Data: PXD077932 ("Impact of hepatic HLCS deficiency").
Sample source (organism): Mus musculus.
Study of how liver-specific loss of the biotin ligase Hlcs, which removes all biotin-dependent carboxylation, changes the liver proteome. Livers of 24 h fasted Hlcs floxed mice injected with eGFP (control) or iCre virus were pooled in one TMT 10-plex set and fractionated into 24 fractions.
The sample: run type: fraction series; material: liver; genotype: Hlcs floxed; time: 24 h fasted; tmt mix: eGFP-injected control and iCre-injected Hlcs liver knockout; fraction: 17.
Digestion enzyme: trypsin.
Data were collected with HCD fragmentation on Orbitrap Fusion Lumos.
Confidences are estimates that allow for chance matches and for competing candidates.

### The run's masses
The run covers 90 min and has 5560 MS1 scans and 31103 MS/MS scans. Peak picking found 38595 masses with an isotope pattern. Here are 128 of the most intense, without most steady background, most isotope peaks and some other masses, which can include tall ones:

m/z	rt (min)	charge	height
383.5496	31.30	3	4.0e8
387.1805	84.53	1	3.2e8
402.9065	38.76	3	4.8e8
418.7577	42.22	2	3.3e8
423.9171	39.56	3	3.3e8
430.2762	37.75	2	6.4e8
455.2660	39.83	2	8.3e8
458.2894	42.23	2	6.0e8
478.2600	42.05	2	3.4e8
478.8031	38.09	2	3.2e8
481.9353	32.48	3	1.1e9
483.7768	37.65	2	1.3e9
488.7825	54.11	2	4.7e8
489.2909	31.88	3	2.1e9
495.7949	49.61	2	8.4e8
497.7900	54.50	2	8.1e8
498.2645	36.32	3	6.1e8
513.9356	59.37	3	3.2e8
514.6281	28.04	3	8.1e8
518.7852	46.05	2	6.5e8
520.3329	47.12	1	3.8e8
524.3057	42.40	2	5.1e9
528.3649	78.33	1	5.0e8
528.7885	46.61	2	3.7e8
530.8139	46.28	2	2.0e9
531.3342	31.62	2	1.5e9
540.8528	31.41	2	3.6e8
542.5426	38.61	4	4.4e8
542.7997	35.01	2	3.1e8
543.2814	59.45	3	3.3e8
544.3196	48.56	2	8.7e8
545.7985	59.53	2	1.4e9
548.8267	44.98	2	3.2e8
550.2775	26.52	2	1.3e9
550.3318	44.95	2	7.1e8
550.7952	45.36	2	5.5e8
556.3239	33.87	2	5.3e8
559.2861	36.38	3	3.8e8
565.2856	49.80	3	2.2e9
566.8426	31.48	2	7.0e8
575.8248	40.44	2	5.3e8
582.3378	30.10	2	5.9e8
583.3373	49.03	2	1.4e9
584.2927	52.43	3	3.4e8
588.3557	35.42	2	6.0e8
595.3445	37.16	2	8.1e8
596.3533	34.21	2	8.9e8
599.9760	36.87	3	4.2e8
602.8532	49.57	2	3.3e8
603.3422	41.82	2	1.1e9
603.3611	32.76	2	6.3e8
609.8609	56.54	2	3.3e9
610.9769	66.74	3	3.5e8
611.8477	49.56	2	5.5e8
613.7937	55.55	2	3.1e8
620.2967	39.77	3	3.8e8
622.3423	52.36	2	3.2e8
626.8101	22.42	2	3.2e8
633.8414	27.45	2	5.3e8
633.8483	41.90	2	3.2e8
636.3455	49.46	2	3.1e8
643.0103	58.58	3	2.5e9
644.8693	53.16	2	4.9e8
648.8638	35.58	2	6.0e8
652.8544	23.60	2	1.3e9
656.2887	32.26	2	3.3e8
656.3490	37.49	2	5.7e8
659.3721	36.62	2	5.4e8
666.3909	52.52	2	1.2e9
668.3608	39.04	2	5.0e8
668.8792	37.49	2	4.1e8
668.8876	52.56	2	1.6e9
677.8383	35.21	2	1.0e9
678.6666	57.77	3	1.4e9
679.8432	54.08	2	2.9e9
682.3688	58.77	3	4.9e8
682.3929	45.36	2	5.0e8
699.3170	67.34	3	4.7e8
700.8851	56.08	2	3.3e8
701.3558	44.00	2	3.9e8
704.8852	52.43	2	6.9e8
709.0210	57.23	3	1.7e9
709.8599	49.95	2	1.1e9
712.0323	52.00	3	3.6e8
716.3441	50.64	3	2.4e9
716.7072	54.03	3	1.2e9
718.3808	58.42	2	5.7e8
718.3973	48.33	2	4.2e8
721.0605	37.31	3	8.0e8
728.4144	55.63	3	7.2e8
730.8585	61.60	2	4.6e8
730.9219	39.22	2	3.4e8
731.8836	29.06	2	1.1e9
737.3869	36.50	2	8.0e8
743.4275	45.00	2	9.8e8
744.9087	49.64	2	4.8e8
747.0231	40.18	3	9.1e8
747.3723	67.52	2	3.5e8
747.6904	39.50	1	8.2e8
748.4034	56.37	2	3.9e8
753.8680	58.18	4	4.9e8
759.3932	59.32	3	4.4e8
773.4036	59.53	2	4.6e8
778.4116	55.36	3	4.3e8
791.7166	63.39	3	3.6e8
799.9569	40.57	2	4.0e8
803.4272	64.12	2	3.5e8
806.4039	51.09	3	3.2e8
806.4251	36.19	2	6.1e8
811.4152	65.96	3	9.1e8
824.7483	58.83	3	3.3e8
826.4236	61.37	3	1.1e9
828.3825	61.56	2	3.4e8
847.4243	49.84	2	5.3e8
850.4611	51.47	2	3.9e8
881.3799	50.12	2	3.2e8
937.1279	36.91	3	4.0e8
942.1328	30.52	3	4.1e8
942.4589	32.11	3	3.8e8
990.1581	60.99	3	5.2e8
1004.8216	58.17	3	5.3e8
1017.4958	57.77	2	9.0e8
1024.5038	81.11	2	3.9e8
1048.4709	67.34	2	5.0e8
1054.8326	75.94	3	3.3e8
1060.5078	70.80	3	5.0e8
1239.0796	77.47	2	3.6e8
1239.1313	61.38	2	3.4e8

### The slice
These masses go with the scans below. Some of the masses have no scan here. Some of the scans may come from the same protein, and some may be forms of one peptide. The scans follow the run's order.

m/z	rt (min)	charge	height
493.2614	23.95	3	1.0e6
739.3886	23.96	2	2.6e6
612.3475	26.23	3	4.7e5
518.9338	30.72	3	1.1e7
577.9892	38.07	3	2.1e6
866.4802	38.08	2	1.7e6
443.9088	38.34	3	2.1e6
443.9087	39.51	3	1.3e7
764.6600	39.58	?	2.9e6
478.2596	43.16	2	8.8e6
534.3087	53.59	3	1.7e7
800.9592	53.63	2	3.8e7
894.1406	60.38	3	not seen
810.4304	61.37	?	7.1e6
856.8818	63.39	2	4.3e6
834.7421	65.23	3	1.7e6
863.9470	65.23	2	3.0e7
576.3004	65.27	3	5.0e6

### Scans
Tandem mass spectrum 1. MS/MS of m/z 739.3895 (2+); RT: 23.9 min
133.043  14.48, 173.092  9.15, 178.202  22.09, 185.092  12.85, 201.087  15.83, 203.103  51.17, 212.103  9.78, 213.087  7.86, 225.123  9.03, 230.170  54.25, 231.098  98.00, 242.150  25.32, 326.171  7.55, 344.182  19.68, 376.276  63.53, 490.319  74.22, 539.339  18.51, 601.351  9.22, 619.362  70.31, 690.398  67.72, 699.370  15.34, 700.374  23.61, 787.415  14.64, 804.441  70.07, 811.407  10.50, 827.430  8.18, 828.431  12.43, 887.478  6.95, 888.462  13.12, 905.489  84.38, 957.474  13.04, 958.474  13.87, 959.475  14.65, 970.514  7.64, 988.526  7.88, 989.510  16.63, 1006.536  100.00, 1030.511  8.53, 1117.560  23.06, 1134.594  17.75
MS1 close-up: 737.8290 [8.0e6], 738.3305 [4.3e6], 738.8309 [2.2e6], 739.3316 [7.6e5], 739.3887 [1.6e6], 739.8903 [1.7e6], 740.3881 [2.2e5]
Call: TELQTTNAENK(tmt)
Probability: 99%
From: Solute carrier family 4 (anion exchanger), member 1, adaptor protein (Slc4a1ap, E9Q585)
Ions assigned:
376.276	y1
490.319	y2
619.362	y3
690.398	y4
804.441	y5
905.489	y6
1006.536	y7
1134.594	y8
231.098	b2
344.182	b3
601.351	y3-H2O
787.415	y5-NH3
887.478	y6-H2O
888.462	y6-NH3
988.526	y7-H2O
989.510	y7-NH3
1117.560	y8-NH3
213.087	b2-H2O
326.171	b3-H2O
203.103	a2
173.092	int AE-CO
201.087	int AE
242.150	int LQ
230.170	cleaved tag

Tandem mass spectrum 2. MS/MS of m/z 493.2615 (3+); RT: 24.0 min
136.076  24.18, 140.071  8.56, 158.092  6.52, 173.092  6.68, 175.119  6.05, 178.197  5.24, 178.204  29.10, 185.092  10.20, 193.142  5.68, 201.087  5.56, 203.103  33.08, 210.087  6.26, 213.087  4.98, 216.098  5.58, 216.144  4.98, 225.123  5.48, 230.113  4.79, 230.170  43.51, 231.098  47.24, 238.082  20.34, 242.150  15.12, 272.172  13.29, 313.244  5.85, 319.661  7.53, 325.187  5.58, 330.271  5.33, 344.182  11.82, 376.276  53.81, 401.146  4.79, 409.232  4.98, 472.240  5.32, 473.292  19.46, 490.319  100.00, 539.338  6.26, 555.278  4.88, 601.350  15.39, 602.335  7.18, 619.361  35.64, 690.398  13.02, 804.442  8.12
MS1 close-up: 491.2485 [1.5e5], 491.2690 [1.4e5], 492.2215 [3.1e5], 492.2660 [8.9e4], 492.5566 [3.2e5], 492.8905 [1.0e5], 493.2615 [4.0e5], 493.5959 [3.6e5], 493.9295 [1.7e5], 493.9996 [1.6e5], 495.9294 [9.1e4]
Same neutral mass as scan 1, in a different charge state and at about the same time. The peaks in common include scan 1's b2, b3, y1, y2, y3, y4 and y5.
Call: TELQTTNAENK(tmt)
Probability: 99%
From: Solute carrier family 4 (anion exchanger), member 1, adaptor protein (Slc4a1ap, E9Q585)
Ions assigned:
376.276	y1
490.319	y2
619.361	y3
690.398	y4
804.442	y5
231.098	b2
344.182	b3
472.240	b4
473.292	y2-NH3
601.350	y3-H2O
602.335	y3-NH3
213.087	b2-H2O
555.278	b5-H2O
203.103	a2
173.092	int AE-CO
201.087	int AE
216.098	int TN
230.113	int QT
242.150	int LQ
230.170	cleaved tag

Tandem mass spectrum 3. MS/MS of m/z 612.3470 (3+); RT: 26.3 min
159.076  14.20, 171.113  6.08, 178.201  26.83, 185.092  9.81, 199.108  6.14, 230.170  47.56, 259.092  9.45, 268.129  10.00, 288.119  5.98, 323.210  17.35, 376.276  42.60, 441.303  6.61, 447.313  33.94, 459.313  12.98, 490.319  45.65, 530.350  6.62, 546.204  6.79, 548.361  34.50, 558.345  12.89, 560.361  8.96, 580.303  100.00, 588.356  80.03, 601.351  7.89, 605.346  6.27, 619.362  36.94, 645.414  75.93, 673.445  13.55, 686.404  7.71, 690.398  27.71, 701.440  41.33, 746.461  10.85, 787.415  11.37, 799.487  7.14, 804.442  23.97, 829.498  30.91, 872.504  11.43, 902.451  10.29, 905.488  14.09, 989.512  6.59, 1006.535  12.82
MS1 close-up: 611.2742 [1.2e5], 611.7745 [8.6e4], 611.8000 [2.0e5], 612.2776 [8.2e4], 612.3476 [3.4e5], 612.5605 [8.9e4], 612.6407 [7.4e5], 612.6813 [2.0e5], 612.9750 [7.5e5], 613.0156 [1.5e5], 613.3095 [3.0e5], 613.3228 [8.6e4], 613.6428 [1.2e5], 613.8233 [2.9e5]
Compared with scan 1, this peptide measures about 357.25 Da heavier. The peaks in common include scan 1's y1, y2, y3, y4, y5, y6 and y7. Shifted by that mass: scan 1's b2 to 588.356 (b3 here), b3 to 701.440 (b4 here).
Call: K(tmt)TELQTTNAENK(tmt)
Probability: 80%
Lower-ranked matches: (tmt)-KTELQTTNAENK(tmt) - 15%
These differ only in where the modification sits.
From: Solute carrier family 4 (anion exchanger), member 1, adaptor protein (Slc4a1ap, E9Q585)
Ions assigned (first sequence):
376.276	y1
490.319	y2
619.362	y3
690.398	y4
804.442	y5
905.488	y6
1006.535	y7
459.313	b2
588.356	b3
701.440	b4
829.498	b5
601.351	y3-H2O
787.415	y5-NH3
989.512	y7-NH3
441.303	b2-H2O
560.361	a3
673.445	a4
230.170	cleaved tag

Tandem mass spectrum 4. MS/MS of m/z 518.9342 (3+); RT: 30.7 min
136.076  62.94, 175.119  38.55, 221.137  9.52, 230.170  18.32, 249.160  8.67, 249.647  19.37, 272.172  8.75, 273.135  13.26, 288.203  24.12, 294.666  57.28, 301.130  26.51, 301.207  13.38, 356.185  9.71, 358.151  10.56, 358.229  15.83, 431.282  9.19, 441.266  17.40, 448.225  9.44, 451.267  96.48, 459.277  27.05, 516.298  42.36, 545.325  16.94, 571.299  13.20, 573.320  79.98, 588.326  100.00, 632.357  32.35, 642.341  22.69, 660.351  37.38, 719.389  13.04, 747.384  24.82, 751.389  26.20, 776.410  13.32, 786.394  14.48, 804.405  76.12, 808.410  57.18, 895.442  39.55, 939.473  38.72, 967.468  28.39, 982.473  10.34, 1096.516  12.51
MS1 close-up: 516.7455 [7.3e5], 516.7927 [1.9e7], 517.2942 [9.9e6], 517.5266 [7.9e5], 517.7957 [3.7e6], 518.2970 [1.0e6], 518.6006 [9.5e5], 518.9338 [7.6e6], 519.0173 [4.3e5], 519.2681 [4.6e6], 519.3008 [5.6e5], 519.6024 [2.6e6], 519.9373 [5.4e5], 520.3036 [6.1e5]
Call: (tmt)-AGTGGSSGYHYLR
Probability: 99%
From: Tryptophan 2,3-dioxygenase (Tdo2, P48776)
Ions assigned:
175.119	y1
288.203	y2
451.267	y3
588.326	y4
294.666	y4 2+
751.389	y5
808.410	y6
895.442	y7
448.225	y7 2+
982.473	y8
1096.516	y10
301.207	b1
358.229	b2
459.277	b3
516.298	b4
573.320	b5
660.351	b6
747.384	b7
804.405	b8
967.468	b9
571.299	y4-NH3
441.266	b3-H2O
642.341	b6-H2O
786.394	b8-H2O
431.282	a3
545.325	a5
632.357	a6
719.389	a7
776.410	a8
939.473	a9
273.135	int YH-CO
301.130	int YH
358.151	int GYH
136.076	immonium Y
230.170	cleaved tag

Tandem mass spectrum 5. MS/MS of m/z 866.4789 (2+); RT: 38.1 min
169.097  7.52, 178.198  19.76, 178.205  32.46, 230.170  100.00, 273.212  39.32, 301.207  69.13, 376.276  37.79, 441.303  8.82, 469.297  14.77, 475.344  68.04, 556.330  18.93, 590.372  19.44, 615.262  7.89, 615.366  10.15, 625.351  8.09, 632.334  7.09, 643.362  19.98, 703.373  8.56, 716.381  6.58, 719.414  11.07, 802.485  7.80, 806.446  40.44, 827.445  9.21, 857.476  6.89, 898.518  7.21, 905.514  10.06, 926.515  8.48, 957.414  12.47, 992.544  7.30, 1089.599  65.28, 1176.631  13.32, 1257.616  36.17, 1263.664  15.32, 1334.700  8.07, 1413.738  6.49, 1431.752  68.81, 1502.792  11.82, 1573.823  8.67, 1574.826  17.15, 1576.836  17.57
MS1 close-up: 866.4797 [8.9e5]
Call: (tmt)-APASSPSVSEDVK(tmt)
Probability: 99%
From: Solute carrier family 4 (anion exchanger), member 1, adaptor protein (Slc4a1ap, E9Q585)
Ions assigned:
376.276	y1
475.344	y2
590.372	y3
719.414	y4
806.446	y5
905.514	y6
992.544	y7
1089.599	y8
1176.631	y9
1263.664	y10
632.334	y10 2+
1334.700	y11
1431.752	y12
716.381	y12 2+
301.207	b1
469.297	b3
556.330	b4
643.362	b5
827.445	b7
926.515	b8
1257.616	b11
1413.738	y12-H2O
625.351	b5-H2O
273.212	a1
441.303	a3
615.366	a5
898.518	a8
857.476	parent-H2O 2+
169.097	int PA
615.262	int PSVSED
230.170	cleaved tag

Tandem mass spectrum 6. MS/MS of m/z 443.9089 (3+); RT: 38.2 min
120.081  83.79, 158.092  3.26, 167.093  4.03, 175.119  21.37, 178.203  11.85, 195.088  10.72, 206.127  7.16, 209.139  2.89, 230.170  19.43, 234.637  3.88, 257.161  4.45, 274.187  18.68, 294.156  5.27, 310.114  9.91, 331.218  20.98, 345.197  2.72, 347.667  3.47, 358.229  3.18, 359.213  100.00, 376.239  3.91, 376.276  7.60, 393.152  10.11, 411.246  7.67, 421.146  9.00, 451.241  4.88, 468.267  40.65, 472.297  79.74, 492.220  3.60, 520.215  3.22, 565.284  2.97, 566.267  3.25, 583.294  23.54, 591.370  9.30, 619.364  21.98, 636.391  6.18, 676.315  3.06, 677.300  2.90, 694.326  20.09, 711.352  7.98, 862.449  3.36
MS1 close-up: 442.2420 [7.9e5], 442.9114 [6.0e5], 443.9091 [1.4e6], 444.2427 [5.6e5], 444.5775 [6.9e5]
Call: (tmt)-EIFQN(deam)GHVR
Probability: 99%
From: Tryptophan 2,3-dioxygenase (Tdo2, P48776)
Ions assigned:
175.119	y1
274.187	y2
411.246	y3
206.127	y3 2+
468.267	y4
234.637	y4 2+
583.294	y5
711.352	y6
359.213	b1
472.297	b2
619.364	b3
862.449	b5
158.092	y1-NH3
257.161	y2-NH3
451.241	y4-NH3
566.267	y5-NH3
694.326	y6-NH3
347.667	y6-NH3 2+
331.218	a1
591.370	a3
167.093	int GH-CO
195.088	int GH
294.156	int GHV
310.114	int N(deam)GH
120.081	immonium F
230.170	cleaved tag

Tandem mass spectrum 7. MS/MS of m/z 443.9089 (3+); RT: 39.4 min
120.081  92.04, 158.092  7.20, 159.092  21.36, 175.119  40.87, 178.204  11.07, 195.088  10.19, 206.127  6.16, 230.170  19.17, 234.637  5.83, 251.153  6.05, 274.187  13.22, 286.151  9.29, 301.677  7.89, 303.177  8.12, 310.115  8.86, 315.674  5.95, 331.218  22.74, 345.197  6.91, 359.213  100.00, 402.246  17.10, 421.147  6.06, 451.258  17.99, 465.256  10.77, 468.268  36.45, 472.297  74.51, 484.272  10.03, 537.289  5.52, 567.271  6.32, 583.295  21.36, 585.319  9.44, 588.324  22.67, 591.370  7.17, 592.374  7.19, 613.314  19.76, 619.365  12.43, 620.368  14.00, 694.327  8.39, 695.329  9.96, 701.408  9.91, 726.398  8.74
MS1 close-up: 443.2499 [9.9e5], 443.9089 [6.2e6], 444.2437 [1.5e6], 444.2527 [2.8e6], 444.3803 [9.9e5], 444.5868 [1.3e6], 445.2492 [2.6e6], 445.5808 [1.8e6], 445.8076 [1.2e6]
The same precursor as scan 6. Recurring here: that scan's b2, b3, y1, y2, y3 2+, y4, y4 2+ and y5.
Call: (tmt)-EIFQN(deam)GHVR
Probability: 99%
From: Tryptophan 2,3-dioxygenase (Tdo2, P48776)
Ions assigned:
175.119	y1
274.187	y2
206.127	y3 2+
468.268	y4
234.637	y4 2+
583.295	y5
359.213	b1
472.297	b2
619.365	b3
158.092	y1-NH3
694.327	y6-NH3
331.218	a1
591.370	a3
195.088	int GH
310.115	int N(deam)GH
120.081	immonium F
230.170	cleaved tag

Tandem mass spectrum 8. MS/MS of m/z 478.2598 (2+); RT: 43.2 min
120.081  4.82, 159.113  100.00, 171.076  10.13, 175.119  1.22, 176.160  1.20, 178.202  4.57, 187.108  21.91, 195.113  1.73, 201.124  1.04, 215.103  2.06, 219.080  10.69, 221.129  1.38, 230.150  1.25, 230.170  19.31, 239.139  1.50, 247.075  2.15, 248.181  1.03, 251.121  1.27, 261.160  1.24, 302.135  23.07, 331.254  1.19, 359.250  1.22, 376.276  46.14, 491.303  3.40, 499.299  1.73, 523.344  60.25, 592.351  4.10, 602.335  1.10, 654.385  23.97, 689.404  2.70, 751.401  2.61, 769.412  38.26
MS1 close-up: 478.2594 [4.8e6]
Call: no reliable match

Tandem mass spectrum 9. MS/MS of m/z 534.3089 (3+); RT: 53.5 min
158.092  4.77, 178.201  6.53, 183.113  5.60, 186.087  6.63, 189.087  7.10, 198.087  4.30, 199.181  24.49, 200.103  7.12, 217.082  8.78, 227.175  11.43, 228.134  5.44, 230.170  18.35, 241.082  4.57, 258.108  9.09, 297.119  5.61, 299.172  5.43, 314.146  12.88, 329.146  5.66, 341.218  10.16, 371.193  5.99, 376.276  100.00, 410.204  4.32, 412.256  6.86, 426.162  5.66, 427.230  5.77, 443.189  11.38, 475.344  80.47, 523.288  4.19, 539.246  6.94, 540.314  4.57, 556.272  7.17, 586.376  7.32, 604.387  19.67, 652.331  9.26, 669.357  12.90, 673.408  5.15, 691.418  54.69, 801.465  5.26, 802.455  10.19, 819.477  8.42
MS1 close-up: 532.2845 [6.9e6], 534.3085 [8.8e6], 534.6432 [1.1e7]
Call: ILNAQELQSEVK(tmt)
Probability: 99%
From: Tryptophan 2,3-dioxygenase (Tdo2, P48776)
Ions assigned:
376.276	y1
475.344	y2
604.387	y3
691.418	y4
819.477	y5
227.175	b2
341.218	b3
412.256	b4
540.314	b5
669.357	b6
586.376	y3-H2O
673.408	y4-H2O
801.465	y5-H2O
802.455	y5-NH3
523.288	b5-NH3
652.331	b6-NH3
199.181	a2
158.092	int NA-CO
186.087	int NA
189.087	int SE-CO
200.103	int AQ
217.082	int SE
228.134	int LN
258.108	int QE
299.172	int LNA
314.146	int NAQ
329.146	int AQE
371.193	int QEL
427.230	int LNAQ
443.189	int NAQE
230.170	cleaved tag

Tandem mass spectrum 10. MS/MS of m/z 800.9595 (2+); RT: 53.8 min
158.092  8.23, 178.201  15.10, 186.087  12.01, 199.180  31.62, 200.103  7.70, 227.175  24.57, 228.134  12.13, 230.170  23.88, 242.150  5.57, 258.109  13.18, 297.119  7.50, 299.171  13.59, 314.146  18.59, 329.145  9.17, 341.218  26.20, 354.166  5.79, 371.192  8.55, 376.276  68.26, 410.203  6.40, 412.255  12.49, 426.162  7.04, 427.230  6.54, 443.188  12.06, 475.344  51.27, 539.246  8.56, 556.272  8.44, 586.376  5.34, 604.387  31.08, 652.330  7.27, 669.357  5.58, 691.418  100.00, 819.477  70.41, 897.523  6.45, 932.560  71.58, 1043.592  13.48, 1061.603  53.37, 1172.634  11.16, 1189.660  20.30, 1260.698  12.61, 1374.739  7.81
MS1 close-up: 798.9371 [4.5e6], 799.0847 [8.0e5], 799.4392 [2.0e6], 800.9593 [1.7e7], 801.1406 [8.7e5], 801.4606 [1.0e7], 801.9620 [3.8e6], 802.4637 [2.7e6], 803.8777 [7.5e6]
The same neutral mass as scan 9, at another charge and at about the same time. Recurring here: that scan's b3, b4, b6, y1, y2, y3, y4 and y5.
Call: ILNAQELQSEVK(tmt)
Probability: 99%
From: Tryptophan 2,3-dioxygenase (Tdo2, P48776)
Ions assigned:
376.276	y1
475.344	y2
604.387	y3
691.418	y4
819.477	y5
932.560	y6
1061.603	y7
1189.660	y8
1260.698	y9
1374.739	y10
227.175	b2
341.218	b3
412.255	b4
669.357	b6
586.376	y3-H2O
1043.592	y7-H2O
1172.634	y8-NH3
652.330	b6-NH3
199.180	a2
158.092	int NA-CO
186.087	int NA
200.103	int AQ
228.134	int LN
242.150	int LQ
258.109	int QE
299.171	int LNA
314.146	int NAQ
329.145	int AQE
371.192	int QEL
427.230	int LNAQ
443.188	int NAQE
230.170	cleaved tag

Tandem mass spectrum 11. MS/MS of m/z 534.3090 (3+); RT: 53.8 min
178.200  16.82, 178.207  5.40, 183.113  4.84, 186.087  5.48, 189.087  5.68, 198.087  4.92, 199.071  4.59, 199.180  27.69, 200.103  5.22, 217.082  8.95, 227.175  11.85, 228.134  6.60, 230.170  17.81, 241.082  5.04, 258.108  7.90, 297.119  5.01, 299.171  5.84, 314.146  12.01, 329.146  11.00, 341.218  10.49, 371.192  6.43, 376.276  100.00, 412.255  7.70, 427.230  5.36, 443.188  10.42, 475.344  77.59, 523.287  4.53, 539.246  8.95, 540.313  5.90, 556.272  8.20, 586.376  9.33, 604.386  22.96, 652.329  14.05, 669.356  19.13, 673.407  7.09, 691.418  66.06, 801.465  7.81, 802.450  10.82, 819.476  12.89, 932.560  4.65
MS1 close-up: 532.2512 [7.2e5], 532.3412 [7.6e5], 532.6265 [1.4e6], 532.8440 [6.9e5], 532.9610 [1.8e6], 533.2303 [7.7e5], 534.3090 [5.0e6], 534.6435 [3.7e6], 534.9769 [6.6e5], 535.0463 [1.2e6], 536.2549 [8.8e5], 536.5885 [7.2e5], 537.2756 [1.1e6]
Same precursor as scan 9 and at about the same time. Recurring here: scan 9's b4, b5, b6, y1, y2, y3, y4 and y5.
Call: ILNAQELQSEVK(tmt)
Probability: 99%
From: Tryptophan 2,3-dioxygenase (Tdo2, P48776)
Ions assigned:
376.276	y1
475.344	y2
604.386	y3
691.418	y4
819.476	y5
932.560	y6
227.175	b2
341.218	b3
412.255	b4
540.313	b5
669.356	b6
586.376	y3-H2O
673.407	y4-H2O
801.465	y5-H2O
802.450	y5-NH3
523.287	b5-NH3
652.329	b6-NH3
199.180	a2
186.087	int NA
189.087	int SE-CO
199.071	int SE-H2O
200.103	int AQ
217.082	int SE
228.134	int LN
258.108	int QE
299.171	int LNA
314.146	int NAQ
329.146	int AQE
371.192	int QEL
427.230	int LNAQ
443.188	int NAQE
230.170	cleaved tag

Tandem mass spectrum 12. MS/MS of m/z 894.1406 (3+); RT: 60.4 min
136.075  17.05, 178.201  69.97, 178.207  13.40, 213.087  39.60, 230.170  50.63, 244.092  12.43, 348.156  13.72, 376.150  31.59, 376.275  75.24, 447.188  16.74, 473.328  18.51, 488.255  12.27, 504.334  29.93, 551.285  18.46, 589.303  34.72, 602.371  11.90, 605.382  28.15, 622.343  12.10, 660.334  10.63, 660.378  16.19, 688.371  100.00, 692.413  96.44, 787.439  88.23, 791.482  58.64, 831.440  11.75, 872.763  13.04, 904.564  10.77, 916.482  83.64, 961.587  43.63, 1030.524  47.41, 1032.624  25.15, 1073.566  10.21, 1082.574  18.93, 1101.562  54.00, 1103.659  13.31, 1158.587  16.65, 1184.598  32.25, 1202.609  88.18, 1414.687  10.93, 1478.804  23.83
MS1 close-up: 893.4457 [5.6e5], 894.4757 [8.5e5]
Call: (tmt)-EETVVENATPDYAAGLVSTQK(tmt)
Probability: 99%
From: Negative elongation factor A (Nelfa, Q8BG30)
Ions assigned:
376.275	y1
504.334	y2
605.382	y3
692.413	y4
791.482	y5
904.564	y6
961.587	y7
1032.624	y8
1103.659	y9
1478.804	y12
488.255	b2
589.303	b3
688.371	b4
787.439	b5
916.482	b6
1030.524	b7
1101.562	b8
1202.609	b9
1414.687	b11
1184.598	b9-H2O
660.378	a4
1073.566	a8
213.087	int PD
244.092	int EN
376.150	int PDY
447.188	int PDYA
136.075	immonium Y
230.170	cleaved tag

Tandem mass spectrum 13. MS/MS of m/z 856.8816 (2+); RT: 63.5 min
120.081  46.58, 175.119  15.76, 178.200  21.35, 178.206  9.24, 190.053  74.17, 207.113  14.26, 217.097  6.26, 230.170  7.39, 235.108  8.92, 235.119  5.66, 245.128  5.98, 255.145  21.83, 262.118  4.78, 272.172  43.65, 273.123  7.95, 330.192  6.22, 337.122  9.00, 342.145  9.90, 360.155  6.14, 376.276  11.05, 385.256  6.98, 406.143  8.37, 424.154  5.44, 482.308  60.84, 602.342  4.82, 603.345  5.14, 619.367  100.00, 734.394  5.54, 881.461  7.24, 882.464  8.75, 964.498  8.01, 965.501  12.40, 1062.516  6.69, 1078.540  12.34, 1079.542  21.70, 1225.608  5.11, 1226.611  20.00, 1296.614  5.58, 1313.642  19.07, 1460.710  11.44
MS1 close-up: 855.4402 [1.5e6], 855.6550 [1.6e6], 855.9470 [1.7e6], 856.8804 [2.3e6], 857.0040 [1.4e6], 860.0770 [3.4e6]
Call: (ac)-M(ox)FSFNM(ox)FDHPIPR
Probability: 99%
From: Ubiquitin recognition factor in ER-associated degradation protein 1 (Ufd1, P70362)
Ions assigned:
175.119	y1
272.172	y2
385.256	y3
482.308	y4
619.367	y5
734.394	y6
881.461	y7
190.053	b1
337.122	b2
424.154	b3
255.145	y2-NH3
602.342	y5-NH3
964.498	y8-CH4SO
1078.540	y9-CH4SO
1225.608	y10-CH4SO
273.123	b2-CH4SO
360.155	b3-CH4SO
406.143	b3-H2O
207.113	int FS-CO
217.097	int FS-H2O
235.108	int FS
235.119	int HP
262.118	int FN
120.081	immonium F

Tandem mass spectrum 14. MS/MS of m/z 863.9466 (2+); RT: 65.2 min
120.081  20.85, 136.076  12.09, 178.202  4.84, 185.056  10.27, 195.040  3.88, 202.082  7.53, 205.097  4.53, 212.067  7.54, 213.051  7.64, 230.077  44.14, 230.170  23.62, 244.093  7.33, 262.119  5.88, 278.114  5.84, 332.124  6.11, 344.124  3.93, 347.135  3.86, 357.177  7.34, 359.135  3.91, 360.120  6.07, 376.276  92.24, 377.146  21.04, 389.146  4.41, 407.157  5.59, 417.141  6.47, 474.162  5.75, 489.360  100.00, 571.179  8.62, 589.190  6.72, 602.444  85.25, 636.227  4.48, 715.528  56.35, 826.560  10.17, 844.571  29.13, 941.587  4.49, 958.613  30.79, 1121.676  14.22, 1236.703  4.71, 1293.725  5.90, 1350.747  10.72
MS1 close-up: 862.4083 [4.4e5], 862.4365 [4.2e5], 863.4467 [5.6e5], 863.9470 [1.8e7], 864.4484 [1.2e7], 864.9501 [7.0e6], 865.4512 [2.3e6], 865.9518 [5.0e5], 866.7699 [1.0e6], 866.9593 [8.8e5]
Call: DNFGGDYNELLLK(tmt)
Probability: 99%
From: Tryptophan 2,3-dioxygenase (Tdo2, P48776)
Ions assigned:
376.276	y1
489.360	y2
602.444	y3
715.528	y4
844.571	y5
958.613	y6
1121.676	y7
1236.703	y8
1293.725	y9
1350.747	y10
230.077	b2
377.146	b3
826.560	y5-H2O
941.587	y6-NH3
212.067	b2-H2O
213.051	b2-NH3
359.135	b3-H2O
360.120	b3-NH3
417.141	b4-NH3
474.162	b5-NH3
589.190	b6-NH3
202.082	a2
205.097	int FG
244.093	int NE
262.119	int NF
278.114	int YN
357.177	int NEL
389.146	int YNE-H2O
407.157	int YNE
120.081	immonium F
136.076	immonium Y
230.170	cleaved tag

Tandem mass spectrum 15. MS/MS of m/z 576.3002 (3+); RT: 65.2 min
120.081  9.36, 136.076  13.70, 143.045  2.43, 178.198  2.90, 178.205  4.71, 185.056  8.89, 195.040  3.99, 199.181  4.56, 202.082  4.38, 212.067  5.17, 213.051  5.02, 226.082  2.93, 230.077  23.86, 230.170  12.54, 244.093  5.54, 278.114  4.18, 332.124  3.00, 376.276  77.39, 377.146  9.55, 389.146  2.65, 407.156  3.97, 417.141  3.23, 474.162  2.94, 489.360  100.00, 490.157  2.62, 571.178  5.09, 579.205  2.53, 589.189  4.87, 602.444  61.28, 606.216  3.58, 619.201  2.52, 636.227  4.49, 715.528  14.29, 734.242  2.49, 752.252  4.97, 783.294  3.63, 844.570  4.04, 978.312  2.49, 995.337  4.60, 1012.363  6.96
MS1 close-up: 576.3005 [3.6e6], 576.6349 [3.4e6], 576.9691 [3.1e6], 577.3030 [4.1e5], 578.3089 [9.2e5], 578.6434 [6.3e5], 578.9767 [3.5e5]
The same neutral mass as scan 14, at another charge and at about the same time. Recurring here: scan 14's b2, b3, y1, y2, y3, y4 and y5.
Call: DNFGGDYNELLLK(tmt)
Probability: 99%
From: Tryptophan 2,3-dioxygenase (Tdo2, P48776)
Ions assigned:
376.276	y1
489.360	y2
602.444	y3
715.528	y4
844.570	y5
230.077	b2
377.146	b3
606.216	b6
1012.363	b9
212.067	b2-H2O
213.051	b2-NH3
417.141	b4-NH3
474.162	b5-NH3
589.189	b6-NH3
752.252	b7-NH3
995.337	b9-NH3
202.082	a2
226.082	int NE-H2O
244.093	int NE
278.114	int YN
389.146	int YNE-H2O
407.156	int YNE
120.081	immonium F
136.076	immonium Y
230.170	cleaved tag

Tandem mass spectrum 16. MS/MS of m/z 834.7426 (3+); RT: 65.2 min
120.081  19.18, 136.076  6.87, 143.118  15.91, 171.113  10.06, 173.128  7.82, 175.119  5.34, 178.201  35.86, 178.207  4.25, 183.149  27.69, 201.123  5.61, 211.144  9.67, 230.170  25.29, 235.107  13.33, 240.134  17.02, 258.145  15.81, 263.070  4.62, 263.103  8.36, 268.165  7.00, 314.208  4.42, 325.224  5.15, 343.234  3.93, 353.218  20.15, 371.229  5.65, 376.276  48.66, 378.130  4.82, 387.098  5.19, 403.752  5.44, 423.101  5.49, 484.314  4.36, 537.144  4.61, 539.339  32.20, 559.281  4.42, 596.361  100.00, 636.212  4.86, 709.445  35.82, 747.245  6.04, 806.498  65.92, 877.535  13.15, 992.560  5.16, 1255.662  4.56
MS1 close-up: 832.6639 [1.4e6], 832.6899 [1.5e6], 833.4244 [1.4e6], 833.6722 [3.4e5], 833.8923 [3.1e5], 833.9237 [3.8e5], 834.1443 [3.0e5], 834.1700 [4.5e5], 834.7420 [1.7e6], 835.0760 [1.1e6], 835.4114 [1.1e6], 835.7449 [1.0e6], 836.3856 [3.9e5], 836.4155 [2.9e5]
Call: AVSIIEC(cam)DM(ox)NVDFDAPLGYK(tmt)
Probability: 99%
From: Ubiquitin recognition factor in ER-associated degradation protein 1 (Ufd1, P70362)
Ions assigned:
376.276	y1
539.339	y2
596.361	y3
709.445	y4
806.498	y5
403.752	y5 2+
877.535	y6
992.560	y7
171.113	b2
258.145	b3
371.229	b4
484.314	b5
240.134	b3-H2O
353.218	b4-H2O
143.118	a2
343.234	a4
173.128	int SI-CO
183.149	int PL-CO
201.123	int SI
211.144	int PL
235.107	int DF-CO
263.070	int DM(ox)
263.103	int DF
268.165	int PLG
314.208	int SII
378.130	int DFD
423.101	int C(cam)DM(ox)
537.144	int C(cam)DM(ox)N
120.081	immonium F
136.076	immonium Y
230.170	cleaved tag

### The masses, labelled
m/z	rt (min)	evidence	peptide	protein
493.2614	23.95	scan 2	TELQTTNAENK(tmt)	Slc4a1ap
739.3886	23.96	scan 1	TELQTTNAENK(tmt)	Slc4a1ap
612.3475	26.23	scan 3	K(tmt)TELQTTNAENK(tmt) (site uncertain)	Slc4a1ap
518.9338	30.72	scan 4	(tmt)-AGTGGSSGYHYLR	Tdo2
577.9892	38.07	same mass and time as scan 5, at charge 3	(tmt)-APASSPSVSEDVK(tmt)	Slc4a1ap
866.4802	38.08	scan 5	(tmt)-APASSPSVSEDVK(tmt)	Slc4a1ap
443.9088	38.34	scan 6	(tmt)-EIFQN(deam)GHVR	Tdo2
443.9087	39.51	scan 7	(tmt)-EIFQN(deam)GHVR	Tdo2
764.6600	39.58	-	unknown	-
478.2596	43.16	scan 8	unknown	-
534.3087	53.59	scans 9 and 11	ILNAQELQSEVK(tmt)	Tdo2
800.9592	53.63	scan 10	ILNAQELQSEVK(tmt)	Tdo2
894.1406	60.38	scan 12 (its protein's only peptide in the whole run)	(tmt)-EETVVENATPDYAAGLVSTQK(tmt)	Nelfa (rests on one peptide)
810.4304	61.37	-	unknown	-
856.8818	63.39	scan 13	(ac)-M(ox)FSFNM(ox)FDHPIPR	Ufd1
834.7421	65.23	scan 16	AVSIIEC(cam)DM(ox)NVDFDAPLGYK(tmt)	Ufd1
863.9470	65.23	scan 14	DNFGGDYNELLLK(tmt)	Tdo2
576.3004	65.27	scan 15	DNFGGDYNELLLK(tmt)	Tdo2

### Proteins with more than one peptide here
- Scans 1, 2, 3 and 5: 3 peptides of Solute carrier family 4 (anion exchanger), member 1, adaptor protein (Slc4a1ap, E9Q585). These scans cover residues 35-47 and 534-545 of its 715 residues.
- Scans 4, 6, 7, 9, 10, 11, 14 and 15: 4 peptides of Tryptophan 2,3-dioxygenase (Tdo2, P48776). These scans cover residues 51-62, 95-103, 182-194 and 340-352 of its 406 residues.
- Scans 13 and 16: 2 peptides of Ubiquitin recognition factor in ER-associated degradation protein 1 (Ufd1, P70362). These scans cover residues 1-13 and 179-198 of its 307 residues.